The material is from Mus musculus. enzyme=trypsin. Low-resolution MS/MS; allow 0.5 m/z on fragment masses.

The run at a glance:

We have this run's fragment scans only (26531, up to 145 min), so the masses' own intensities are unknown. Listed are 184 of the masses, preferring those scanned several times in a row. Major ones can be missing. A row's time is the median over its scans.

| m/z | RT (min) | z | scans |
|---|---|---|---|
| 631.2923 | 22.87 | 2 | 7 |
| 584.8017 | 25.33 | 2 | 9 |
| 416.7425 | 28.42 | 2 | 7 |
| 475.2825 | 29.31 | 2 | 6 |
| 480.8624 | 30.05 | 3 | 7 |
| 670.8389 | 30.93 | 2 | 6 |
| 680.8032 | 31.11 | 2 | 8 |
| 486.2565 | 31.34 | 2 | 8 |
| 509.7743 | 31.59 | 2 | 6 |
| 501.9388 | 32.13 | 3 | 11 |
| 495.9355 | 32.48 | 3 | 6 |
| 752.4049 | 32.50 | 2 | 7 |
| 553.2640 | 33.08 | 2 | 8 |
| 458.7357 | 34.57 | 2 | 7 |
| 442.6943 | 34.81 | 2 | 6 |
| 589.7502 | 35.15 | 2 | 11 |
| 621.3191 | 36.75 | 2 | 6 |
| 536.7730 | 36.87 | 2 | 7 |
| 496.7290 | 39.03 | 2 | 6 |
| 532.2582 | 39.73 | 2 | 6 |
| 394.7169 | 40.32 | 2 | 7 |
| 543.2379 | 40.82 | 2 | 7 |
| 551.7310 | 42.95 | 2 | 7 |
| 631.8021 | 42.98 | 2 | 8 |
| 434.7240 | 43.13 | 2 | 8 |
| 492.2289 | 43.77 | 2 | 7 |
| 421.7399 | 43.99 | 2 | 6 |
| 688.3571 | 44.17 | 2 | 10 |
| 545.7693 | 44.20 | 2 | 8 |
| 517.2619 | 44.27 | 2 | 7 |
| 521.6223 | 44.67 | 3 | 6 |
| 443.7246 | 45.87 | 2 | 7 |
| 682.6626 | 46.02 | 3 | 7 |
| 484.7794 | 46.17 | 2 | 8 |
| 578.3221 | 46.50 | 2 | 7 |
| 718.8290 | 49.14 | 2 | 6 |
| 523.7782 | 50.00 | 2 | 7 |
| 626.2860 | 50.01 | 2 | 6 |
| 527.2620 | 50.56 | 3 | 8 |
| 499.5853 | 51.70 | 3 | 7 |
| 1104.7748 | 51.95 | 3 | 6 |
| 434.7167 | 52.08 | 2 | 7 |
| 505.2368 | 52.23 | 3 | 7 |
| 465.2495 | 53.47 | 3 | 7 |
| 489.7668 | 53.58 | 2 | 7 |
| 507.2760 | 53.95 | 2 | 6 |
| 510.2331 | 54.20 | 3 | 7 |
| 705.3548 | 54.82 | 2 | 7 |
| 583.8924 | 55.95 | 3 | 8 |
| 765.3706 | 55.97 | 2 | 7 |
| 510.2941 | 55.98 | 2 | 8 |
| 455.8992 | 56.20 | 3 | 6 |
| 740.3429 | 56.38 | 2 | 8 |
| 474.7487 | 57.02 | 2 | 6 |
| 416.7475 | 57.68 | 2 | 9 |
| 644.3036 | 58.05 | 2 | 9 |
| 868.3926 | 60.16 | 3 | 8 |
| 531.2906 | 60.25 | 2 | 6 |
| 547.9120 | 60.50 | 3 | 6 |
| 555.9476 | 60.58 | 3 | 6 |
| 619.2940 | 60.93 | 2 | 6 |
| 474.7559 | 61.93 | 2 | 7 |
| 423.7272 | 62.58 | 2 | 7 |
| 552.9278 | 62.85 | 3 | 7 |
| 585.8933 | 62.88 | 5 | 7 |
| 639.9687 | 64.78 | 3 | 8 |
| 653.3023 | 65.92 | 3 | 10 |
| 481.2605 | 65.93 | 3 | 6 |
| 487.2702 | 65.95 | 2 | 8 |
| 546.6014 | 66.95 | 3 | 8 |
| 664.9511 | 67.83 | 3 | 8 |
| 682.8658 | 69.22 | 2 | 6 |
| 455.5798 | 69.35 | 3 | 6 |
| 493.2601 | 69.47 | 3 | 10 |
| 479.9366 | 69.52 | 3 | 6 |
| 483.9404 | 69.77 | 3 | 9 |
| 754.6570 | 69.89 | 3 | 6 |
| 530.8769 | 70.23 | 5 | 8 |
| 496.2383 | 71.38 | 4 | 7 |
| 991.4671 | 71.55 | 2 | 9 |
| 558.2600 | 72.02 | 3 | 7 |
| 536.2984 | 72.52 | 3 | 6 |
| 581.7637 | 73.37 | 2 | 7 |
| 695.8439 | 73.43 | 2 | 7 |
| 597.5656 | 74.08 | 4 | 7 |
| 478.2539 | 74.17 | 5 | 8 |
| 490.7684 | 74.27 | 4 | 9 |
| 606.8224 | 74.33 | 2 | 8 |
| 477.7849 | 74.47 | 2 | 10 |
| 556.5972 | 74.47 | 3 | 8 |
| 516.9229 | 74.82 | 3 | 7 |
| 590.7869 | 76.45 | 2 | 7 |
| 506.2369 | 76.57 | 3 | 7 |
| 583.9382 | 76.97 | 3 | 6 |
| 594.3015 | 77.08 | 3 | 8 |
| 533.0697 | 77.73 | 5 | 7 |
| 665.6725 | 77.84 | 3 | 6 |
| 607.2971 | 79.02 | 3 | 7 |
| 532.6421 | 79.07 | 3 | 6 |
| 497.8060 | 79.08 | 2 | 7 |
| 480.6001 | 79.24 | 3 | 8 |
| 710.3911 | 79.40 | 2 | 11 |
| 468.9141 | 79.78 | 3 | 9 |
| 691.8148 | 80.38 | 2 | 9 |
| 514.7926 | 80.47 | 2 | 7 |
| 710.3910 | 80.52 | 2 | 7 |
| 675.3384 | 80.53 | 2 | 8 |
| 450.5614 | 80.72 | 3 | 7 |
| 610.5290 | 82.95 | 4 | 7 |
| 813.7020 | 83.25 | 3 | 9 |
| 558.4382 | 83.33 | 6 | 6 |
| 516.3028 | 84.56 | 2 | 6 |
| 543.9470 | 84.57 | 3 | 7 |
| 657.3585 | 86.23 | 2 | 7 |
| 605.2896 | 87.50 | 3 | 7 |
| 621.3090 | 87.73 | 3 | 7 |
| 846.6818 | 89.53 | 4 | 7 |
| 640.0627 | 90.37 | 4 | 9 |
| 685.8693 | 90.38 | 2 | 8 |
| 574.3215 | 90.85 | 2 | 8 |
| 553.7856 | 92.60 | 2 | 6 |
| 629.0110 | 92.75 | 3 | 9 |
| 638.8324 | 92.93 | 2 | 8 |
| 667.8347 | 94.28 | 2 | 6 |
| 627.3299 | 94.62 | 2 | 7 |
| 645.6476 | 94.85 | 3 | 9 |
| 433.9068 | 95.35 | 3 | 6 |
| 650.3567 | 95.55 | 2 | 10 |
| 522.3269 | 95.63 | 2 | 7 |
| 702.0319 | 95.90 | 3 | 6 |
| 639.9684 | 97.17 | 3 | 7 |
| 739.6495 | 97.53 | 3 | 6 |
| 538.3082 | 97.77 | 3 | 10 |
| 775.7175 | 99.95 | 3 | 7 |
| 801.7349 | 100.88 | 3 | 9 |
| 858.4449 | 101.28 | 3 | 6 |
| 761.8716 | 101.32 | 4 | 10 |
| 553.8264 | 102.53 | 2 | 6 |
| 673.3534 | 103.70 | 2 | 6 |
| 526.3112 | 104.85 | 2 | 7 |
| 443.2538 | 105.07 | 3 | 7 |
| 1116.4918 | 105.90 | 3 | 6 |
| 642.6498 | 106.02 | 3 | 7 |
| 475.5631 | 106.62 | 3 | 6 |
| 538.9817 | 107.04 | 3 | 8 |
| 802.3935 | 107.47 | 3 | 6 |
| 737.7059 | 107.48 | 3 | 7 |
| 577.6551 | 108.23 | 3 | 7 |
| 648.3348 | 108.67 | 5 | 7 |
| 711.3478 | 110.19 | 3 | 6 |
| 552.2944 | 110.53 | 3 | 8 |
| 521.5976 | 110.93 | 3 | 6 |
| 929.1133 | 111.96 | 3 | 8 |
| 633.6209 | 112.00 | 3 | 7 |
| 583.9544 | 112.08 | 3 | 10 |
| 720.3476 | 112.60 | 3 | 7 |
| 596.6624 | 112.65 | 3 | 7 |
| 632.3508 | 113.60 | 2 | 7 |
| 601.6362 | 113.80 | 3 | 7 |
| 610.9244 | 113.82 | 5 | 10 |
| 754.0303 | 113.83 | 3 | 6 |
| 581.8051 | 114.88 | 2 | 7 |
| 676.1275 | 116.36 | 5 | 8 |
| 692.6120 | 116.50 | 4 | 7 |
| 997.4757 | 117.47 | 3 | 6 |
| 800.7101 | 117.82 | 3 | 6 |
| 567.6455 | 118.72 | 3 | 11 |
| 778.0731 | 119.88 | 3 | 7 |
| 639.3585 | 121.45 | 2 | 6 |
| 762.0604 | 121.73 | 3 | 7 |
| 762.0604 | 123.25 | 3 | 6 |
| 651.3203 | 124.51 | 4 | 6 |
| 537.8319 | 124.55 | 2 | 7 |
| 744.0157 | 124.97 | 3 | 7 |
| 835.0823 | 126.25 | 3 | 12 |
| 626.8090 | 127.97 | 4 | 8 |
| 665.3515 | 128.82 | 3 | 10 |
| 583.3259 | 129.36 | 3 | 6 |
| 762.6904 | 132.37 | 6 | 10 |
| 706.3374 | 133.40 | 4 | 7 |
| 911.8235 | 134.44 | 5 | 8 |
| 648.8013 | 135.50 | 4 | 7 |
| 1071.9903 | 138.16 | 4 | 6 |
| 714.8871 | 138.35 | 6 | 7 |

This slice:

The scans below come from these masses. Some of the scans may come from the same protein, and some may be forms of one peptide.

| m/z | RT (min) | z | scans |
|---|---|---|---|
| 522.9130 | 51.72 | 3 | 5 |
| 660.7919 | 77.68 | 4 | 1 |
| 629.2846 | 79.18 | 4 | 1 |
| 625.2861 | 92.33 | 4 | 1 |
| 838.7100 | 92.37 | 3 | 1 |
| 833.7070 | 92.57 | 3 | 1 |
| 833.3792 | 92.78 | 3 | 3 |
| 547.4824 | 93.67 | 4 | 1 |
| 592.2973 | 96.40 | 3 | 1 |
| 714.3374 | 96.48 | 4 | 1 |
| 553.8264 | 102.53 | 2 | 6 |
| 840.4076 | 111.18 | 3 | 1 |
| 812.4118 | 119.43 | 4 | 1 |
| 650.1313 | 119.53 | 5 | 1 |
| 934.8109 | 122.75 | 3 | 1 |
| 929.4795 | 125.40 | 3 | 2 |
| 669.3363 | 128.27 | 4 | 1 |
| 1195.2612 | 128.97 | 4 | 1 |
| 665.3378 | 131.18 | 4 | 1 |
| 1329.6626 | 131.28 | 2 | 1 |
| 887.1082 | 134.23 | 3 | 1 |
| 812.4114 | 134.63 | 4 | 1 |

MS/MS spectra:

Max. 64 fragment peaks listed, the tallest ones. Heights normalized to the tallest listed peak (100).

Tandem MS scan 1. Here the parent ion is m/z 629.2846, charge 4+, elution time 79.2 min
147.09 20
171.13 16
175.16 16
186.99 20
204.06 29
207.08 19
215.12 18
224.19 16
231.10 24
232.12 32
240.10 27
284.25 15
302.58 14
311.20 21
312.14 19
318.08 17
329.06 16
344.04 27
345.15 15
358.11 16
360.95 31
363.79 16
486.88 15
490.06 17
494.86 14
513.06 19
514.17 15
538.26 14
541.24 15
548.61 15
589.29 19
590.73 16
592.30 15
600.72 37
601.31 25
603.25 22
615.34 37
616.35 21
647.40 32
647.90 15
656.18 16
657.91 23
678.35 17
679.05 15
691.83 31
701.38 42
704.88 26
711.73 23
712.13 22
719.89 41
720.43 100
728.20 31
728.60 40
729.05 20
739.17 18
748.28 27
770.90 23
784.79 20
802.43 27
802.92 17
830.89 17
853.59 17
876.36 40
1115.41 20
Ions assigned: 175.16 (y1 +R), 615.34 (y5), 728.60 (y6 +I), 600.72 (y10^2+), 802.43 (y13^2+ +M(+15.99)QQ), 876.36 (y14^2+ +F), 232.12 (b2 +C(+57.02)A), 360.95 (b3 +E), 490.06 (b4 +E), 657.91 (b10^2+), 701.38 (b11^2+ +S), 204.06 (a2)
Potential peptides:
- C(+57.02)AEENC(+57.02)FM(+15.99)QQSQEKINLNVR (high, 99%)

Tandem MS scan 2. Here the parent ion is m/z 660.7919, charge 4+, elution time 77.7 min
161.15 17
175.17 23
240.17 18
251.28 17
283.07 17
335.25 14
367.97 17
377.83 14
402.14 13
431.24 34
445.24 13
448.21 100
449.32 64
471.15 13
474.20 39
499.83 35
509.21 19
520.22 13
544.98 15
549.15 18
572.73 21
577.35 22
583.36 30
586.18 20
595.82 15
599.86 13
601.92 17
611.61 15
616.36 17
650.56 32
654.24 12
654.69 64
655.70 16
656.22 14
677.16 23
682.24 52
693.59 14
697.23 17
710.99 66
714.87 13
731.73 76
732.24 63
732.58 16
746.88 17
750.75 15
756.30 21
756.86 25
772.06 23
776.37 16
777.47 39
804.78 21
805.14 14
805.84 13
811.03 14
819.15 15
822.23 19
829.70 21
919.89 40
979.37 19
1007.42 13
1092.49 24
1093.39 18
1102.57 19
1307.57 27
Ions assigned: 175.17 (y1 +R), 335.25 (y2 +C(+57.02)), 682.24 (y5 +SEM), 979.37 (y7 +C(+57.02)H), 1092.49 (y8 +L), 1307.57 (y10 +SK), 654.69 (y10^2+), 776.37 (y12^2+ +ML), 804.78 (y13^2+ +G), 919.89 (y15^2+ +DD), 731.73 (y18^3+ +PEK), 777.47 (y19^3+ +H), 448.21 (b3 +FYH), 283.07 (a2), 474.20 (y11^3+ or b12^3+), 710.99 (y11^2+ or b12^2+), 1093.39 (y8 M+1)
Potential peptides:
- FYHPEKDDGMLSKLC(+57.02)HSEMC(+57.02)R (high, 99%)

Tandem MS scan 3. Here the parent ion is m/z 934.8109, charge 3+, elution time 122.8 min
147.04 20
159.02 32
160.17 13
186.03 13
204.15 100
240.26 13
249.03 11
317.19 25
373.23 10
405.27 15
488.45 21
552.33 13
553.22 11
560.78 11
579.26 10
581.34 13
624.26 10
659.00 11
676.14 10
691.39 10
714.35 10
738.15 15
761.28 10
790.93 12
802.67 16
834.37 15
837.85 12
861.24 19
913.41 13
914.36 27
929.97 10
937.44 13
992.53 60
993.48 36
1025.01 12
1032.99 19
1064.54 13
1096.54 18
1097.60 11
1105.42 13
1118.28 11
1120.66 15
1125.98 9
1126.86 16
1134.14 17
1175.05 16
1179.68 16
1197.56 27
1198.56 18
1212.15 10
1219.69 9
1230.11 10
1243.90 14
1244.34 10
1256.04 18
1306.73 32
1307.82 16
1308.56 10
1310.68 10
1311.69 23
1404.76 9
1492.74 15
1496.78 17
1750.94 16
Ions assigned: 147.04 (y1 +K), 204.15 (y2 +G), 317.19 (y3 +I), 992.53 (y9), 1120.66 (y10 +K), 1306.73 (y12 +GE), 1492.74 (y13 +W), 861.24 (y15^2+ +DL), 1032.99 (y19^2+), 1125.98 (y20^2+ +W), 1256.04 (y22^2+ +LM(+15.99)), 837.85 (y22^3+), 405.27 (b3 +KYL), 552.33 (b4 +M(+15.99)), 1197.56 (b10), 1310.68 (b11 +L), 1496.78 (b12 +W), 1105.42 (b19^2+), 1243.90 (b21^2+ +YI), 186.03 (y2-H2O), 1064.54 (b9-H2O), 1096.54 (b19-H2O^2+), 159.02 (imm. W), 993.48 (y9 M+1), 1198.56 (b10 M+1), 1307.82 (y12 M+1)
Potential peptides:
- KYLM(+15.99)WGLSSDLWGEKPNTSYIIGK (high, 99%)

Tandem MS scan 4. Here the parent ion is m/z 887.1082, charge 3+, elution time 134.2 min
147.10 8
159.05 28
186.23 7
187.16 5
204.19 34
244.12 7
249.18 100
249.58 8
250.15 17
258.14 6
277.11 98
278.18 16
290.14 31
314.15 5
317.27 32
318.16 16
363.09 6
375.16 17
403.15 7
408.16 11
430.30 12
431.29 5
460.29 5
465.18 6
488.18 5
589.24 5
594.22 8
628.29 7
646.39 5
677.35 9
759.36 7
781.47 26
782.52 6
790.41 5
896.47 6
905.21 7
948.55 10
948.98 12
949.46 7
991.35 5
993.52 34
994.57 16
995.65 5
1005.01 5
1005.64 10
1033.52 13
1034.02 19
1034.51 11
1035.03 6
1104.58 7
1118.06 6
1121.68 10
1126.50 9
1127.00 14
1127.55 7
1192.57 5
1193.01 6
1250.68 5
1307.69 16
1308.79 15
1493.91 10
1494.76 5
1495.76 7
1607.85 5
Compared with scan 3, this peptide measures about 143.11 Da lighter. The peaks in common include scan 3's y1, y2 and y3.
Ions assigned: 147.10 (y1 +K), 204.19 (y2 +G), 317.27 (y3 +I), 430.30 (y4 +I), 781.47 (y7 +TSY), 896.47 (y8 +N(+0.98)), 993.52 (y9 +P), 1121.68 (y10 +K), 1250.68 (y11 +E), 1307.69 (y12 +G), 1493.91 (y13 +W), 905.21 (y16^2+ +SDL), 948.55 (y17^2+ +S), 1005.01 (y18^2+ +L), 1033.52 (y19^2+ +G), 1127.00 (y20^2+ +W), 1192.57 (y21^2+ +M), 277.11 (b2 +YL), 408.16 (b3 +M), 594.22 (b4 +W), 186.23 (y2-H2O), 1104.58 (y10-NH3), 249.18 (a2), 159.05 (imm. W), 431.29 (y4 M+1), 782.52 (y7 M+1), 994.57 (y9 M+1), 1308.79 (y12 M+1), 1494.76 (y13 M+1)
Potential peptides:
- YLMWGLSSDLWGEKPN(+0.98)TSYIIGK (fairly high, 95%)

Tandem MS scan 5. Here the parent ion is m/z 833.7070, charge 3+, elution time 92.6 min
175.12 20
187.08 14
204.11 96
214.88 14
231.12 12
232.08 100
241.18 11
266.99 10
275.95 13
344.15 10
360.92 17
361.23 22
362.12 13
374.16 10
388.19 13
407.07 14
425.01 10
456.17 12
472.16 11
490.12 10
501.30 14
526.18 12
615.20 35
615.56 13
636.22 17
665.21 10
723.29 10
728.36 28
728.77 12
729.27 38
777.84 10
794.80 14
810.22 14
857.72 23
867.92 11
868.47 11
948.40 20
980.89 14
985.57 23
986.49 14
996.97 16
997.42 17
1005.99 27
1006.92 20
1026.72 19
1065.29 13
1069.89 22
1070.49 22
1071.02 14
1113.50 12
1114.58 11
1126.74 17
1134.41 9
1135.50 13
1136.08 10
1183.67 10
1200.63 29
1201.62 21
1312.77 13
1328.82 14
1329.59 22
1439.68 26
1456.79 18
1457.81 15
Ions assigned: 175.12 (y1 +R), 388.19 (y3 +NV), 501.30 (y4 +L), 615.20 (y5 +N), 728.36 (y6 +I), 985.57 (y8 +EK), 1329.59 (y11 +QSQ(+0.98)), 729.27 (y12^2+ +Q), 794.80 (y13^2+ +M), 868.47 (y14^2+ +F), 948.40 (y15^2+ +C(+57.02)), 1069.89 (y17^2+ +EN), 1134.41 (y18^2+ +E), 232.08 (b2 +C(+57.02)A), 361.23 (b3 +E), 490.12 (b4 +E), 1113.50 (b18^2+), 472.16 (b4-H2O), 204.11 (a2), 986.49 (y8 M+1)
Potential peptides:
- C(+57.02)AEENC(+57.02)FMQQSQ(+0.98)EKINLNVR (low, 50%)
- C(+57.02)AEENC(+57.02)FMQQSQEKIN(+0.98)LNVR (very low, 20%)
- C(+57.02)AEENC(+57.02)FMQQ(+0.98)SQEKINLNVR (very low, 15%)
- C(+57.02)AEENC(+57.02)FMQ(+0.98)QSQEKINLNVR (very low, 10%)
Too few site-determining ions to place the modification firmly.

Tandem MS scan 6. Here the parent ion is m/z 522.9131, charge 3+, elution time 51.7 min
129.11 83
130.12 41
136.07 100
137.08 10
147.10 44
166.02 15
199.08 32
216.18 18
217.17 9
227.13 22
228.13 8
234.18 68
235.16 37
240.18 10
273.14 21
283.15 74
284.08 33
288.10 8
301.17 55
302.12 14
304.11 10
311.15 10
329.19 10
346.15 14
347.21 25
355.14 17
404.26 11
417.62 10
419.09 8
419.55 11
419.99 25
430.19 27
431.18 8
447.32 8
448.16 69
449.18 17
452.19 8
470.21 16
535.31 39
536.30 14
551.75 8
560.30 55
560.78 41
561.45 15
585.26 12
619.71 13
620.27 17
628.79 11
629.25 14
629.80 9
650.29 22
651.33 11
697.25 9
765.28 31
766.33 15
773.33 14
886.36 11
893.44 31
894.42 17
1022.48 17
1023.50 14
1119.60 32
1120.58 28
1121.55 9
Against scan 2, the neutral mass is about 1073.42 Da lighter. Recurring here: scan 2's b3. Moved by the same mass, divided by the ion's charge: that scan's y10 to 234.18 (y2 here), y19^3+ to 419.55 (y11^3+ here).
Ions assigned: 147.10 (y1 +K), 234.18 (y2 +S), 347.21 (y3 +L), 535.31 (y5 +GM), 650.29 (y6 +D), 765.28 (y7 +D), 893.44 (y8 +K), 447.32 (y8^2+), 1022.48 (y9 +E), 1119.60 (y10 +P), 560.30 (y10^2+), 629.25 (y11^2+ +H), 419.55 (y11^3+), 311.15 (b2 +FY), 448.16 (b3 +H), 273.14 (b4^2+ +P), 129.11 (y1-H2O), 329.19 (y3-H2O), 430.19 (b3-H2O), 283.15 (a2), 136.07 (imm. Y), 431.18 (b3-H2O M+1), 449.18 (b3 M+1), 536.30 (y5 M+1), 651.33 (y6 M+1), 766.33 (y7 M+1), 894.42 (y8 M+1), 1023.50 (y9 M+1), 1120.58 (y10 M+1)
Potential peptides:
- FYHPEKDDGMLSK (high, 99%)

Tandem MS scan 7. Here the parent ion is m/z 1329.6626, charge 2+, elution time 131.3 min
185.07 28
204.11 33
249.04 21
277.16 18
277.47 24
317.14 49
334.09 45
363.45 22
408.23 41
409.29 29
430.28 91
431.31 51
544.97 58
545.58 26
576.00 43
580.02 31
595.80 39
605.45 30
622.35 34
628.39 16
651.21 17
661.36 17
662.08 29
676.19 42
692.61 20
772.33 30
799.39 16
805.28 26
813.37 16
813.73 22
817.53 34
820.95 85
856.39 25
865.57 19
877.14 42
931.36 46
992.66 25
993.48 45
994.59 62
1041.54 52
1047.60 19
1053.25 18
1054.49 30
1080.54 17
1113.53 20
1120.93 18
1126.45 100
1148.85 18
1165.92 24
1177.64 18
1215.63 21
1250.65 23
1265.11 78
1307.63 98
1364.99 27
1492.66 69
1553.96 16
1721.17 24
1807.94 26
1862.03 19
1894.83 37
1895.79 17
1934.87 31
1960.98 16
Compared with scan 4, this peptide measures about 0.99 Da lighter. The peaks in common include scan 4's b2, b3, y2, y3 and y4.
Ions assigned: 204.11 (y2 +GK), 317.14 (y3 +I), 430.28 (y4 +I), 992.66 (y9), 1492.66 (y13), 1807.94 (y16 +SDL), 1894.83 (y17 +S), 1126.45 (y20^2+ +WGL), 277.16 (b2 +YL), 408.23 (b3 +M), 651.21 (b5 +WG), 1053.25 (b9), 1960.98 (b17-H2O), 249.04 (a2), 1895.79 (y17 M+1)
Potential peptides:
- YLMWGLSSDLWGEKPNTSYIIGK (high, 99%)

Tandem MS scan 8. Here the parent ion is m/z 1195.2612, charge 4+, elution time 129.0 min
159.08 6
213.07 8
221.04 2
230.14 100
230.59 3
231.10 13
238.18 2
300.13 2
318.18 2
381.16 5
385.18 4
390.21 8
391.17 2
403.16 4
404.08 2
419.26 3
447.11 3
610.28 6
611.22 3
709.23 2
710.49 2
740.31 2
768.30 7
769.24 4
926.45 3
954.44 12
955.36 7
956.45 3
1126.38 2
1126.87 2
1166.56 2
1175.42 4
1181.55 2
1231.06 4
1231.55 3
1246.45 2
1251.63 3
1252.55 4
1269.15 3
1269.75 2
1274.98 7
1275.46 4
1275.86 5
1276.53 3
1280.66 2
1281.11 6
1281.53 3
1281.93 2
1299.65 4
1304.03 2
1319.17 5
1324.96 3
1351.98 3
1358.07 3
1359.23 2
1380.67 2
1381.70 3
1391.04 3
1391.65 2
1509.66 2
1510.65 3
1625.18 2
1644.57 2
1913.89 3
Ions assigned: 230.14 (y2 +PN), 390.21 (y3 +C(+57.02)), 447.11 (y4 +G), 610.28 (y5 +Y), 709.23 (y6 +V), 403.16 (b3 +DTW), 768.30 (b6 +VEH), 954.44 (b7 +W), 1251.63 (b10 +PEA), 1380.67 (b11 +E), 1509.66 (b12 +E), 1166.56 (b18^2+), 213.07 (y2-NH3), 926.45 (a7), 159.08 (imm. W), 391.17 (y3 M+1), 611.22 (y5 M+1), 769.24 (b6 M+1), 955.36 (b7 M+1)
Potential peptides:
- DTWVEHWPEAEEC(+57.02)QDQKYQKQC(+57.02)EELGAFTESMVVYGC(+57.02)PN (fairly high, 90%)

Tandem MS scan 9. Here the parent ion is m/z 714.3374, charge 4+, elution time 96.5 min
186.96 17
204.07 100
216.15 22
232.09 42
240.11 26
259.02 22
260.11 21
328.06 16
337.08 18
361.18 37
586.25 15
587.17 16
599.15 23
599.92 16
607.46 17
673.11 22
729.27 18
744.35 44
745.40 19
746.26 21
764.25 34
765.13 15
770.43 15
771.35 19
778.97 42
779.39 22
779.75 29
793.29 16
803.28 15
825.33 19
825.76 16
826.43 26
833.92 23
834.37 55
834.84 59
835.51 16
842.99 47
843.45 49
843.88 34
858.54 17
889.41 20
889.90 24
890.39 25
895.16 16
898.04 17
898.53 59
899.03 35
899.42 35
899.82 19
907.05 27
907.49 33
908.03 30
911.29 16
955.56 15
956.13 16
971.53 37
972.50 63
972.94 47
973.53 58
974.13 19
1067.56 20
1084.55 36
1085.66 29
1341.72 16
Against scan 1, the neutral mass is about 340.21 Da heavier. Shared peaks include that scan's b2 and b3. Shifted by that mass, divided by the ion's charge: scan 1's y13^2+ to 972.50 (y16^2+ here).
Ions assigned: 744.35 (y6), 971.53 (y8 +NL), 1084.55 (y9 +I), 1341.72 (y11 +EK), 778.97 (y13^2+ +SQ), 843.45 (y14^2+ +Q), 907.49 (y15^2+ +Q), 972.50 (y16^2+ +M), 899.03 (y22^3+), 232.09 (b2 +C(+57.02)A), 361.18 (b3 +E), 764.25 (b6 +ENC(+57.02)), 911.29 (b7 +F), 833.92 (y14-H2O^2+), 587.17 (b5-NH3), 746.26 (b6-H2O), 204.07 (a2), 745.40 (y6 M+1), 765.13 (b6 M+1), 1085.66 (y9 M+1)
Potential peptides:
- C(+57.02)AEENC(+57.02)FMQQSQEKINLNVRLDK (high, 99%)

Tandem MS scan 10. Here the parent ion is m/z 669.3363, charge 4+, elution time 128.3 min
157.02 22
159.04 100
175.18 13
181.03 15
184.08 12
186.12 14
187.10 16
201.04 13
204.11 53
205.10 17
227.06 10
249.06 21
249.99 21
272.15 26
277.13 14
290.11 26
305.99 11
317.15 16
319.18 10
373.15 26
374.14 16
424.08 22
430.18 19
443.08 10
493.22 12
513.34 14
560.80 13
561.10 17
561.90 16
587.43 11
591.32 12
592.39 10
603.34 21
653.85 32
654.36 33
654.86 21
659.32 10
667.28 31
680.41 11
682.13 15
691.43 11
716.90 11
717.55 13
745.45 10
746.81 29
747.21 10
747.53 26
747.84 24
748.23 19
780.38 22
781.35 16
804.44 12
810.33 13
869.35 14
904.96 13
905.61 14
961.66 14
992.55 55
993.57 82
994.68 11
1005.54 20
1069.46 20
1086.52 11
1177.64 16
Relative to scan 7, the neutral mass is about 16.01 Da heavier. Shared peaks include scan 7's b2, y2, y3 and y9. Moved by the same mass: that scan's b3 to 424.08, b5 to 667.28, b9 to 1069.46.
Ions assigned: 204.11 (y2 +GK), 317.15 (y3 +I), 680.41 (y6 +SYI), 992.55 (y9 +PNT), 560.80 (y10^2+ +K), 653.85 (y12^2+ +GE), 746.81 (y13^2+ +W), 904.96 (y16^2+ +SDL), 277.13 (b2 +YL), 424.08 (b3 +M(+15.99)), 667.28 (b5 +WG), 780.38 (b6 +L), 1069.46 (b9 +SSD), 186.12 (y2-H2O), 187.10 (y2-NH3), 249.06 (a2), 159.04 (imm. W)
Potential peptides:
- YLM(+15.99)WGLSSDLWGEKPNTSYIIGK (high, 99%)

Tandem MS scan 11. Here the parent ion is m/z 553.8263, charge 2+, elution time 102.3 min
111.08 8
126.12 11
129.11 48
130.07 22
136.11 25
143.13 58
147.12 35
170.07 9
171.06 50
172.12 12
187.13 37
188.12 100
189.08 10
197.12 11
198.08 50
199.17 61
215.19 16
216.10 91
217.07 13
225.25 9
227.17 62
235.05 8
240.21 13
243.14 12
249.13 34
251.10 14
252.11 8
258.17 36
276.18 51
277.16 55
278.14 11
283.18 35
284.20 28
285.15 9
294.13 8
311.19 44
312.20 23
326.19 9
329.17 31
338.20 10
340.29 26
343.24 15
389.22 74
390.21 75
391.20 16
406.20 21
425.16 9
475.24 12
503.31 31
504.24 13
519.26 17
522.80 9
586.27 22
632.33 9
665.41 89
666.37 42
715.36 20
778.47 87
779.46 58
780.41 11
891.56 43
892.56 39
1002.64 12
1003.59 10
Ions assigned: 147.12 (y1 +K), 276.18 (y2 +E), 389.22 (y3 +L), 665.41 (y5 +IY), 778.47 (y6 +I), 390.21 (y6^2+), 891.56 (y7 +L), 216.10 (b2 +NT), 329.17 (b3 +L), 129.11 (y1-H2O), 198.08 (b2-H2O), 311.19 (b3-H2O), 425.16 (b4-NH3), 188.12 (a2), 136.11 (imm. Y), 666.37 (y5 M+1)
Potential peptides:
- NTLIIYLEK (high, 99%)

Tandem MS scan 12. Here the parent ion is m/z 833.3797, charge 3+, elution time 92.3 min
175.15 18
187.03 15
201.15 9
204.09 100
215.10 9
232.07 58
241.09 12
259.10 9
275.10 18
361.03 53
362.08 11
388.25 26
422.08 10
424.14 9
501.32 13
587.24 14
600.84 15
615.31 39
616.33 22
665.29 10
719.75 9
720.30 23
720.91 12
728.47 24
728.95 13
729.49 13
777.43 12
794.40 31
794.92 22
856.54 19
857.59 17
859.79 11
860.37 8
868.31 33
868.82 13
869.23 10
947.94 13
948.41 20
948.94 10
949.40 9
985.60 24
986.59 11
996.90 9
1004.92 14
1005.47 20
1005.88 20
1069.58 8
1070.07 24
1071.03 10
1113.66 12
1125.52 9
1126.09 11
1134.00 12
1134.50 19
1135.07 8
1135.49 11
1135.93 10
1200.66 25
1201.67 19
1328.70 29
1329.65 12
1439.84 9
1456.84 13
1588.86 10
Relative to scan 1, the neutral mass is about 15.99 Da lighter. Recurring here: scan 1's b2, b3, y1, y5, y6 and y10^2+. Moved by the same mass, divided by the ion's charge: that scan's y13^2+ to 794.40, y14^2+ to 868.31.
Ions assigned: 175.15 (y1 +R), 388.25 (y3 +NV), 501.32 (y4 +L), 615.31 (y5 +N), 728.47 (y6 +I), 856.54 (y7 +K), 985.60 (y8 +E), 1113.66 (y9 +Q), 1200.66 (y10 +S), 600.84 (y10^2+), 1328.70 (y11 +Q), 1456.84 (y12 +Q), 728.95 (y12^2+), 794.40 (y13^2+ +M), 868.31 (y14^2+ +F), 948.41 (y15^2+ +C(+57.02)), 1005.47 (y16^2+ +N), 1069.58 (y17^2+ +E), 1134.50 (y18^2+ +E), 232.07 (b2 +C(+57.02)A), 361.03 (b3 +E), 587.24 (b5-NH3), 204.09 (a2), 362.08 (b3 M+1), 986.59 (y8 M+1), 1201.67 (y10 M+1), 1329.65 (y11 M+1)
Potential peptides:
- C(+57.02)AEENC(+57.02)FMQQSQEKINLNVR (high, 99%)

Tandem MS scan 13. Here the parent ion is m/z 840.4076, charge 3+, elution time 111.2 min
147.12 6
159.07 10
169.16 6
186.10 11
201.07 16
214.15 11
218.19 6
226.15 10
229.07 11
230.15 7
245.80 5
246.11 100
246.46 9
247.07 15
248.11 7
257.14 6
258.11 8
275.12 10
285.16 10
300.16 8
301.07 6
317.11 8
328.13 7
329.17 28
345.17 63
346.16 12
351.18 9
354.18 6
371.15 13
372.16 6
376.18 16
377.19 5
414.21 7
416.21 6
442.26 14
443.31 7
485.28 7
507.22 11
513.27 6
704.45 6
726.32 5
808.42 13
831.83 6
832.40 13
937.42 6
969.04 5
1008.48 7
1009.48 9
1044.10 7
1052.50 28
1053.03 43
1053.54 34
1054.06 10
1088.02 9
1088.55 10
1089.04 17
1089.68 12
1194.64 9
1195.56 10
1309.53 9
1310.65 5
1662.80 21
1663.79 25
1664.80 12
Ions assigned: 147.12 (y1 +K), 275.12 (y2 +Q), 376.18 (y3 +T), 507.22 (y4 +M), 808.42 (y7 +STL), 1008.48 (y9 +AE), 1309.53 (y11 +DW), 1662.80 (y14 +PQK), 832.40 (y14^2+), 1052.50 (y18^2+), 1088.02 (y19^2+ +A), 246.11 (b2 +MN), 345.17 (b3 +V), 416.21 (b4 +A), 513.27 (b5 +P), 258.11 (y2-NH3), 704.45 (y6-NH3), 229.07 (b2-NH3), 328.13 (b3-NH3), 726.32 (b7-H2O), 218.19 (a2), 317.11 (a3), 485.28 (a5), 1194.64 (y10 or y21^2+), 159.07 (imm. W), 377.19 (y3 M+1), 1310.65 (y11 M+1), 1663.79 (y14 M+1)
Potential peptides:
- MNVAPAC(+57.02)LPQKDWAESTLMTQK (high, 99%)

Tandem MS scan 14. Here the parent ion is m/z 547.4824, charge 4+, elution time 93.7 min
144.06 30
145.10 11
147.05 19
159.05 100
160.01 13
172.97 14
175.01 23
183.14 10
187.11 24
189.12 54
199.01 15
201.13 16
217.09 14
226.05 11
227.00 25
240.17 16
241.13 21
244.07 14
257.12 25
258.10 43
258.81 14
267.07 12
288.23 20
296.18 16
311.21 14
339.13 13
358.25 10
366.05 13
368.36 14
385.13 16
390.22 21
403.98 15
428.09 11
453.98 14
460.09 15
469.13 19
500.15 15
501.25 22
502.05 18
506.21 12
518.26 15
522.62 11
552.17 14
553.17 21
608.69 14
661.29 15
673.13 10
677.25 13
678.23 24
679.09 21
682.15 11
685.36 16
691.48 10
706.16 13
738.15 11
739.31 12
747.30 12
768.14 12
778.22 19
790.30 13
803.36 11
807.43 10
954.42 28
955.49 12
Ions assigned: 147.05 (y1 +K), 390.22 (y3 +DQ), 518.26 (y4 +Q), 678.23 (y5 +C(+57.02)), 807.43 (y6 +E), 217.09 (b2 +DT), 768.14 (b6), 954.42 (b7 +W), 257.12 (y2-H2O), 258.10 (y2-NH3), 790.30 (y6-NH3), 199.01 (b2-H2O), 189.12 (a2), 385.13 (b3-H2O or b6^2+), 159.05 (imm. W), 955.49 (b7 M+1)
Potential peptides:
- DTWVEHWPEAEEC(+57.02)QDQK (high, 99%)

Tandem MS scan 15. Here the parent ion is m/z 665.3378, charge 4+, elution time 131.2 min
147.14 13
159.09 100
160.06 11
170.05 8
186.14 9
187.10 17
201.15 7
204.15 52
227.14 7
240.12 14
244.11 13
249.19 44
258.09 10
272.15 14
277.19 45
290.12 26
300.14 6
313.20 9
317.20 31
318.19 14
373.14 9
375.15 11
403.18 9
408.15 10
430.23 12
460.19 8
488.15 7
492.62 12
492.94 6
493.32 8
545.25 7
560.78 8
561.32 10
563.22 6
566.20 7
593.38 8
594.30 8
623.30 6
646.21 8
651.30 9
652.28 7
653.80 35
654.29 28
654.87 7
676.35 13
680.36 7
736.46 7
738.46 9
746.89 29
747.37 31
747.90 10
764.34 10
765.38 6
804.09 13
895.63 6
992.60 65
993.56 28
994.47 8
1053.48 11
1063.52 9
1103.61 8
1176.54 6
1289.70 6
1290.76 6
The same neutral mass as scan 7, at another charge and at about the same time. Shared peaks include that scan's b2, b3, b5, b9, y2, y3, y4 and y9.
Ions assigned: 147.14 (y1 +K), 204.15 (y2 +G), 317.20 (y3 +I), 430.23 (y4 +I), 593.38 (y5 +Y), 680.36 (y6 +S), 992.60 (y9 +PNT), 561.32 (y10^2+ +K), 653.80 (y12^2+ +GE), 747.37 (y13^2+ +W), 277.19 (b2 +YL), 408.15 (b3 +M), 594.30 (b4 +W), 651.30 (b5 +G), 764.34 (b6 +L), 1053.48 (b9 +SSD), 186.14 (y2-H2O), 187.10 (y2-NH3), 300.14 (y3-NH3), 1103.61 (y10-NH3), 1289.70 (y12-NH3), 249.19 (a2), 566.20 (a4), 623.30 (a5), 736.46 (a6), 159.09 (imm. W), 765.38 (b6 M+1), 993.56 (y9 M+1), 1290.76 (y12-NH3 M+1)
Potential peptides:
- YLMWGLSSDLWGEKPNTSYIIGK (high, 99%)

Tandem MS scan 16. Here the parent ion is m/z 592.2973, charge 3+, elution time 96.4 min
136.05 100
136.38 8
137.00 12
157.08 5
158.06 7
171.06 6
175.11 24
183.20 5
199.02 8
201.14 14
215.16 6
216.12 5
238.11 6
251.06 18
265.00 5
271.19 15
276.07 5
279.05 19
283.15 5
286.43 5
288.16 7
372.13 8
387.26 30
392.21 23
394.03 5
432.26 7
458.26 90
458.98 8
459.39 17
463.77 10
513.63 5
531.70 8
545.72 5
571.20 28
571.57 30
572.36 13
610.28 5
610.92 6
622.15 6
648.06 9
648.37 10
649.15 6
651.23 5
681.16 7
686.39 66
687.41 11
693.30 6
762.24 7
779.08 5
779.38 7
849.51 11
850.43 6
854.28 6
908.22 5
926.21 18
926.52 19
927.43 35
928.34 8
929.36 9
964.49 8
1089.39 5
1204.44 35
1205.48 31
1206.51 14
Ions assigned: 175.11 (y1 +R), 288.16 (y2 +L), 387.26 (y3 +V), 458.26 (y4 +A), 571.57 (y5 +I), 286.43 (y5^2+), 686.39 (y6 +D), 849.51 (y7 +Y), 964.49 (y8 +D), 276.07 (b2 +FQ), 432.26 (b3 +R), 648.37 (b5 +DT), 926.52 (b7 +YD), 463.77 (b7^2+), 1089.39 (b8 +Y), 1204.44 (b9 +D), 157.08 (y1-H2O), 158.06 (y1-NH3), 271.19 (y2-NH3), 136.05 (imm. Y), 687.41 (y6 M+1), 850.43 (y7 M+1), 1205.48 (b9 M+1)
Potential peptides:
- FQRDTYDYDIAVLR (high, 99%)

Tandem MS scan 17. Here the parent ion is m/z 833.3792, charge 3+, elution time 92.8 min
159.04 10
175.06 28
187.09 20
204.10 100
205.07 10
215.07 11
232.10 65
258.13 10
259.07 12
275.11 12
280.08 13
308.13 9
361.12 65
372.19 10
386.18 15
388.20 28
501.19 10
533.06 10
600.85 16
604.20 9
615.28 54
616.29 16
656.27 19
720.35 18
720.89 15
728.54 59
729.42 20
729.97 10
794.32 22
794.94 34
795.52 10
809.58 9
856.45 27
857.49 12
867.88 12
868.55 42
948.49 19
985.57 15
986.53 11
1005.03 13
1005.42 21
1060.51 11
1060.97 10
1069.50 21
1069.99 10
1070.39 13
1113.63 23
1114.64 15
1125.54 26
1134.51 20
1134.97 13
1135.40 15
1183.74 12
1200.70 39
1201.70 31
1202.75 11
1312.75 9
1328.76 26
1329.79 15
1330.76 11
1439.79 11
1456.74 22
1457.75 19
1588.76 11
Same precursor as scan 12. Shared peaks include scan 12's y10^2+, y11, y12, y13^2+, y14^2+, y16^2+, y17^2+ and y18^2+.
Ions assigned: 175.06 (y1 +R), 388.20 (y3 +NV), 501.19 (y4 +L), 615.28 (y5 +N), 308.13 (y5^2+), 728.54 (y6 +I), 856.45 (y7 +K), 985.57 (y8 +E), 1113.63 (y9 +Q), 1200.70 (y10 +S), 600.85 (y10^2+), 1328.76 (y11 +Q), 1456.74 (y12 +Q), 794.32 (y13^2+ +M), 867.88 (y14^2+ +F), 1005.42 (y16^2+ +NC(+57.02)), 1069.50 (y17^2+ +E), 1134.51 (y18^2+ +E), 232.10 (b2 +C(+57.02)A), 361.12 (b3 +E), 604.20 (b5 +EN), 1439.79 (y12-NH3), 1060.51 (y17-H2O^2+), 204.10 (a2), 616.29 (y5 M+1), 729.42 (y6 M+1), 857.49 (y7 M+1), 986.53 (y8 M+1), 1114.64 (y9 M+1), 1201.70 (y10 M+1), 1329.79 (y11 M+1), 1457.75 (y12 M+1)
Potential peptides:
- C(+57.02)AEENC(+57.02)FMQQSQEKINLNVR (high, 99%)

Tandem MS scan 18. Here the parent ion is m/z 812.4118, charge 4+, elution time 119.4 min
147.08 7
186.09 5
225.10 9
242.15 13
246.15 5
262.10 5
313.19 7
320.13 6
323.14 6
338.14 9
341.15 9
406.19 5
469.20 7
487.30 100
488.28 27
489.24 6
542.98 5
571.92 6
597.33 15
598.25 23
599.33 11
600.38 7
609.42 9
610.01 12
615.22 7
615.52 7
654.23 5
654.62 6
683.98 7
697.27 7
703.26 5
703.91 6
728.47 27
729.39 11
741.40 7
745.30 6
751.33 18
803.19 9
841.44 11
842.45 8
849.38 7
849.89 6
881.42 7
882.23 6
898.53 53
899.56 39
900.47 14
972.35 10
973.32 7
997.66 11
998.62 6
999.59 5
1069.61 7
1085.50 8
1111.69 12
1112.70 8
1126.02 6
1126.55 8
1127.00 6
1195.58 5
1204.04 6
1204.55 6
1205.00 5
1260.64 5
Ions assigned: 147.08 (y1 +K), 246.15 (y2 +V), 487.30 (y5 +PGS), 615.22 (y6 +Q), 728.47 (y7 +I), 841.44 (y8 +L), 898.53 (y9 +G), 997.66 (y10 +V), 1111.69 (y11 +N), 338.14 (b3 +ISH), 697.27 (b6 +TEE), 972.35 (b8 +DC(+57.02)), 1085.50 (b9 +L), 849.38 (b14^2+), 609.42 (b15^3+ +Q), 469.20 (y5-H2O), 597.33 (y6-H2O), 598.25 (y6-NH3), 320.13 (b3-H2O), 488.28 (y5 M+1), 599.33 (y6-NH3 M+1), 729.39 (y7 M+1), 899.56 (y9 M+1), 973.32 (b8 M+1), 998.62 (y10 M+1), 1112.70 (y11 M+1)
Potential peptides:
- ISHTEEDC(+57.02)LTFKVHQYFNVGLIQPGSVK (high, 99%)

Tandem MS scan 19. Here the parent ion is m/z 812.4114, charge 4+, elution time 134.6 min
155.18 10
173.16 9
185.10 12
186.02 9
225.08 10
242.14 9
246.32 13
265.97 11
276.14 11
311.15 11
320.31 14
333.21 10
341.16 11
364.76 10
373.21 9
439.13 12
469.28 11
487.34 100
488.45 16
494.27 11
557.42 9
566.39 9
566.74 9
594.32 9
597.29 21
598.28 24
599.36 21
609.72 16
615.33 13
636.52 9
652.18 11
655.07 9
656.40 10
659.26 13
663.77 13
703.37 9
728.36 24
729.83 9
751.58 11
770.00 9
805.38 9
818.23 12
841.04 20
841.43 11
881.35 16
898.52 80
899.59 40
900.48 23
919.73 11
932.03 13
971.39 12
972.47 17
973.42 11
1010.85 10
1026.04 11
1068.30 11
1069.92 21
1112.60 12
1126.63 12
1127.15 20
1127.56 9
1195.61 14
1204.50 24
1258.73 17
Same precursor as scan 18, but 15 min later. Shared peaks include scan 18's y2, y5, y6, y7, y8 and y9.
Ions assigned: 246.32 (y2 +VK), 333.21 (y3 +S), 487.34 (y5 +PG), 615.33 (y6 +Q), 728.36 (y7 +I), 364.76 (y7^2+), 841.43 (y8 +L), 898.52 (y9 +G), 1258.73 (y12 +FNV), 439.13 (b4), 373.21 (y4-NH3), 469.28 (y5-H2O), 597.29 (y6-H2O), 598.28 (y6-NH3), 173.16 (a2), 972.47 (b8 or b25^3+), 488.45 (y5 M+1), 899.59 (y9 M+1)
Potential peptides:
- ISHTEEDC(+57.02)LTFKVHQYFNVGLIQPGSVK (fairly high, 90%)

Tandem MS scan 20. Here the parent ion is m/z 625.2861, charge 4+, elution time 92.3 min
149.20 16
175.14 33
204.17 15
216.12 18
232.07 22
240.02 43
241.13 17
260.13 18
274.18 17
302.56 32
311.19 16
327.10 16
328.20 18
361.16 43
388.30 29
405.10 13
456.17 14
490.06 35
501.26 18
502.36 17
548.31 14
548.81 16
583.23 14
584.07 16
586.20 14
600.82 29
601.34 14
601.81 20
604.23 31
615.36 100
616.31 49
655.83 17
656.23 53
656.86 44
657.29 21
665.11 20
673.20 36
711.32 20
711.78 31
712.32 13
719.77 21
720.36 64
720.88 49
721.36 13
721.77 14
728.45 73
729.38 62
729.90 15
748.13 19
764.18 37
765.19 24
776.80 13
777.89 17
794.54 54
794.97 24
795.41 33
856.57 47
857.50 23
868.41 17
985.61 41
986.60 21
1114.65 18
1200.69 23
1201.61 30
The same neutral mass as scan 17, in a different charge state and at about the same time. Recurring here: that scan's y4, y5, y6, y7, y8, y10, y10^2+ and y13^2+.
Ions assigned: 175.14 (y1 +R), 274.18 (y2 +V), 388.30 (y3 +N), 501.26 (y4 +L), 615.36 (y5 +N), 728.45 (y6 +I), 856.57 (y7 +K), 985.61 (y8 +E), 1200.69 (y10 +SQ), 600.82 (y10^2+), 665.11 (y11^2+ +Q), 794.54 (y13^2+ +MQ), 868.41 (y14^2+ +F), 232.07 (b2 +C(+57.02)A), 361.16 (b3 +E), 490.06 (b4 +E), 604.23 (b5 +N), 764.18 (b6 +C(+57.02)), 586.20 (b5-H2O), 204.17 (a2), 616.31 (y5 M+1), 765.19 (b6 M+1), 857.50 (y7 M+1), 986.60 (y8 M+1)
Potential peptides:
- C(+57.02)AEENC(+57.02)FMQQSQEKINLNVR (high, 99%)

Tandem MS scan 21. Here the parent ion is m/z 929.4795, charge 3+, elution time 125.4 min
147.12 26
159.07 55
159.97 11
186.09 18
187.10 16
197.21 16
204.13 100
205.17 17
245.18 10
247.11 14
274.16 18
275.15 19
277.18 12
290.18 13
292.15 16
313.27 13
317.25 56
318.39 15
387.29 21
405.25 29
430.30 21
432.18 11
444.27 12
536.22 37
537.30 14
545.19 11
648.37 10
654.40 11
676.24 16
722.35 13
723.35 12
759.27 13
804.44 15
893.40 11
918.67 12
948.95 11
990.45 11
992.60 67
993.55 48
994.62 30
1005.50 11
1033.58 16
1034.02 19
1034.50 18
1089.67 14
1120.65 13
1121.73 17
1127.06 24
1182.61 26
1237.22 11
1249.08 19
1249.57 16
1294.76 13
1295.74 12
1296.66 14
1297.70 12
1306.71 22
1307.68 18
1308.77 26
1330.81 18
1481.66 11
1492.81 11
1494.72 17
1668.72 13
Against scan 3, this peptide measures about 15.99 Da lighter. The peaks in common include that scan's b3, y1, y2, y3, y9, y10, y12 and y13. Shifted by that mass: scan 3's b11 to 1294.76.
Ions assigned: 147.12 (y1 +K), 204.13 (y2 +G), 317.25 (y3 +I), 430.30 (y4 +I), 992.60 (y9), 1120.65 (y10 +K), 1249.57 (y11 +E), 1306.71 (y12 +G), 1492.81 (y13 +W), 292.15 (b2 +KY), 405.25 (b3 +L), 722.35 (b5 +MW), 1294.76 (b11), 186.09 (y2-H2O), 1182.61 (y21-H2O^2+), 274.16 (b2-H2O), 275.15 (b2-NH3), 387.29 (b3-H2O), 536.22 (b4 or y14^3+), 159.07 (imm. W), 993.55 (y9 M+1), 1295.74 (b11 M+1), 1307.68 (y12 M+1)
Potential peptides:
- KYLMWGLSSDLWGEKPNTSYIIGK (high, 99%)

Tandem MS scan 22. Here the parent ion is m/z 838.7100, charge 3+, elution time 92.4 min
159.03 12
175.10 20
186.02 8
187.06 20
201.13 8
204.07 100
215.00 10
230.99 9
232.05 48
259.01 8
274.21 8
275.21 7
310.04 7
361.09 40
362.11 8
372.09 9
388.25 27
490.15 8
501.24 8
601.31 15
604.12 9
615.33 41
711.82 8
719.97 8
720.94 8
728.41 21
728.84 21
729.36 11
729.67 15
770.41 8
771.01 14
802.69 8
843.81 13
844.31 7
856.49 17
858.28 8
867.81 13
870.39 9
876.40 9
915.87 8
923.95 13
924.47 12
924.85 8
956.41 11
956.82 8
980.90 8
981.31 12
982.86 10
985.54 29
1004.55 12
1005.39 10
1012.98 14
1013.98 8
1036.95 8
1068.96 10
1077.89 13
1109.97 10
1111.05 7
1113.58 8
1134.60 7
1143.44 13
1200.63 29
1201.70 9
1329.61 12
The same neutral mass as scan 1, in a different charge state, but 13 min later. Recurring here: scan 1's b2, b3, b4, y1, y5, y6, y13^2+ and y14^2+.
Ions assigned: 175.10 (y1 +R), 274.21 (y2 +V), 388.25 (y3 +N), 501.24 (y4 +L), 615.33 (y5 +N), 728.41 (y6 +I), 856.49 (y7 +K), 985.54 (y8 +E), 1113.58 (y9 +Q), 1200.63 (y10 +S), 601.31 (y10^2+), 728.84 (y12^2+ +QQ), 802.69 (y13^2+ +M(+15.99)), 876.40 (y14^2+ +F), 956.41 (y15^2+ +C(+57.02)), 1012.98 (y16^2+ +N), 1077.89 (y17^2+ +E), 232.05 (b2 +C(+57.02)A), 361.09 (b3 +E), 490.15 (b4 +E), 604.12 (b5 +N), 719.97 (y12-H2O^2+), 204.07 (a2), 362.11 (b3 M+1), 1201.70 (y10 M+1)
Potential peptides:
- C(+57.02)AEENC(+57.02)FM(+15.99)QQSQEKINLNVR (high, 99%)

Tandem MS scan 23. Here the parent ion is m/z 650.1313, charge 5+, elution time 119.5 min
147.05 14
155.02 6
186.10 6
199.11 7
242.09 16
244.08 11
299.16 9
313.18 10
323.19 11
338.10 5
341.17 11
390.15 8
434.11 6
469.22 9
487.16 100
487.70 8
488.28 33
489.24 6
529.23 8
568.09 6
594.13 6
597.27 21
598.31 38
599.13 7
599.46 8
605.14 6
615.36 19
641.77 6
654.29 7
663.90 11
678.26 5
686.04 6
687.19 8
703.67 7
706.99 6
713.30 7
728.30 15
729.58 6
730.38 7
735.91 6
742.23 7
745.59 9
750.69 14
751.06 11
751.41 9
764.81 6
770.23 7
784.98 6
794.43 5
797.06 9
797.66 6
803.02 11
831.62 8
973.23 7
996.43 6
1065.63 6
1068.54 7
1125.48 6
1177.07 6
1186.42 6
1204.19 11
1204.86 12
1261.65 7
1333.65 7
Same neutral mass as scan 18, in a different charge state and at about the same time. Shared peaks include that scan's b3, y1, y5, y6 and y7.
Ions assigned: 147.05 (y1 +K), 390.15 (y4 +GSV), 487.16 (y5 +P), 244.08 (y5^2+), 615.36 (y6 +Q), 728.30 (y7 +I), 338.10 (b3 +ISH), 568.09 (b5 +TE), 1186.42 (b10), 1333.65 (b11 +F), 663.90 (b16^3+), 1068.54 (b17^2+ +F), 1125.48 (b18^2+ +N), 750.69 (b18^3+), 803.02 (b20^3+ +VG), 469.22 (y5-H2O), 597.27 (y6-H2O), 598.31 (y6-NH3), 599.13 (y6-NH3 M+1)
Potential peptides:
- ISHTEEDC(+57.02)LTFKVHQYFNVGLIQPGSVK (high, 99%)

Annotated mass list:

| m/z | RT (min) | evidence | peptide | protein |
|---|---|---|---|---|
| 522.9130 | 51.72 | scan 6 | FYHPEKDDGMLSK | C3 |
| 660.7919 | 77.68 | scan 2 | FYHPEKDDGMLSKLC(+57.02)HSEMC(+57.02)R | C3 |
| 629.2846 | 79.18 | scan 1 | C(+57.02)AEENC(+57.02)FM(+15.99)QQSQEKINLNVR | C3 |
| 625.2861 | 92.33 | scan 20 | C(+57.02)AEENC(+57.02)FMQQSQEKINLNVR | C3 |
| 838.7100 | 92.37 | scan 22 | C(+57.02)AEENC(+57.02)FM(+15.99)QQSQEKINLNVR | C3 |
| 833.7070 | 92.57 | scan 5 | C(+57.02)AEENC(+57.02)FMQQSQ(+0.98)EKINLNVR (site uncertain) | C3 |
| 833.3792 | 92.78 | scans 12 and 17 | C(+57.02)AEENC(+57.02)FMQQSQEKINLNVR | C3 |
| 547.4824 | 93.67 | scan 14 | DTWVEHWPEAEEC(+57.02)QDQK | C3 |
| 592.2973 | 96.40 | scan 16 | FQRDTYDYDIAVLR | F10 |
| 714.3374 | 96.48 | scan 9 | C(+57.02)AEENC(+57.02)FMQQSQEKINLNVRLDK | C3 |
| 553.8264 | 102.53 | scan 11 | NTLIIYLEK | C3 |
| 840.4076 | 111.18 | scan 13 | MNVAPAC(+57.02)LPQKDWAESTLMTQK | F10 |
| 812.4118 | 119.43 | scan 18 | ISHTEEDC(+57.02)LTFKVHQYFNVGLIQPGSVK | C3 |
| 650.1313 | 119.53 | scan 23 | ISHTEEDC(+57.02)LTFKVHQYFNVGLIQPGSVK | C3 |
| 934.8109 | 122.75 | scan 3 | KYLM(+15.99)WGLSSDLWGEKPNTSYIIGK | C3 |
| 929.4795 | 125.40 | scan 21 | KYLMWGLSSDLWGEKPNTSYIIGK | C3 |
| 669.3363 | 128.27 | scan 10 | YLM(+15.99)WGLSSDLWGEKPNTSYIIGK | C3 |
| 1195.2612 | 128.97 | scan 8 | DTWVEHWPEAEEC(+57.02)QDQKYQKQC(+57.02)EELGAFTESMVVYGC(+57.02)PN | C3 |
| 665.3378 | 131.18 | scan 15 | YLMWGLSSDLWGEKPNTSYIIGK | C3 |
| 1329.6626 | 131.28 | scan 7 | YLMWGLSSDLWGEKPNTSYIIGK | C3 |
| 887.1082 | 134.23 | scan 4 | YLMWGLSSDLWGEKPN(+0.98)TSYIIGK | C3 |
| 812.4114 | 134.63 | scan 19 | ISHTEEDC(+57.02)LTFKVHQYFNVGLIQPGSVK | C3 |

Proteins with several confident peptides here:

- Scans 1, 2, 3, 4, 5, 6, 7, 8, 9, 10, 11, 12, 14, 15, 17, 18, 19, 20, 21, 22 and 23: 10 peptides of Complement C3 (C3, P01027). These scans cover residues 1442-1478, 1492-1535 and 1601-1663 of its 1663 residues.
- Scans 13 and 16: 2 peptides of Coagulation factor X (F10, O88947). These scans cover residues 311-324 and 333-354 of its 481 residues.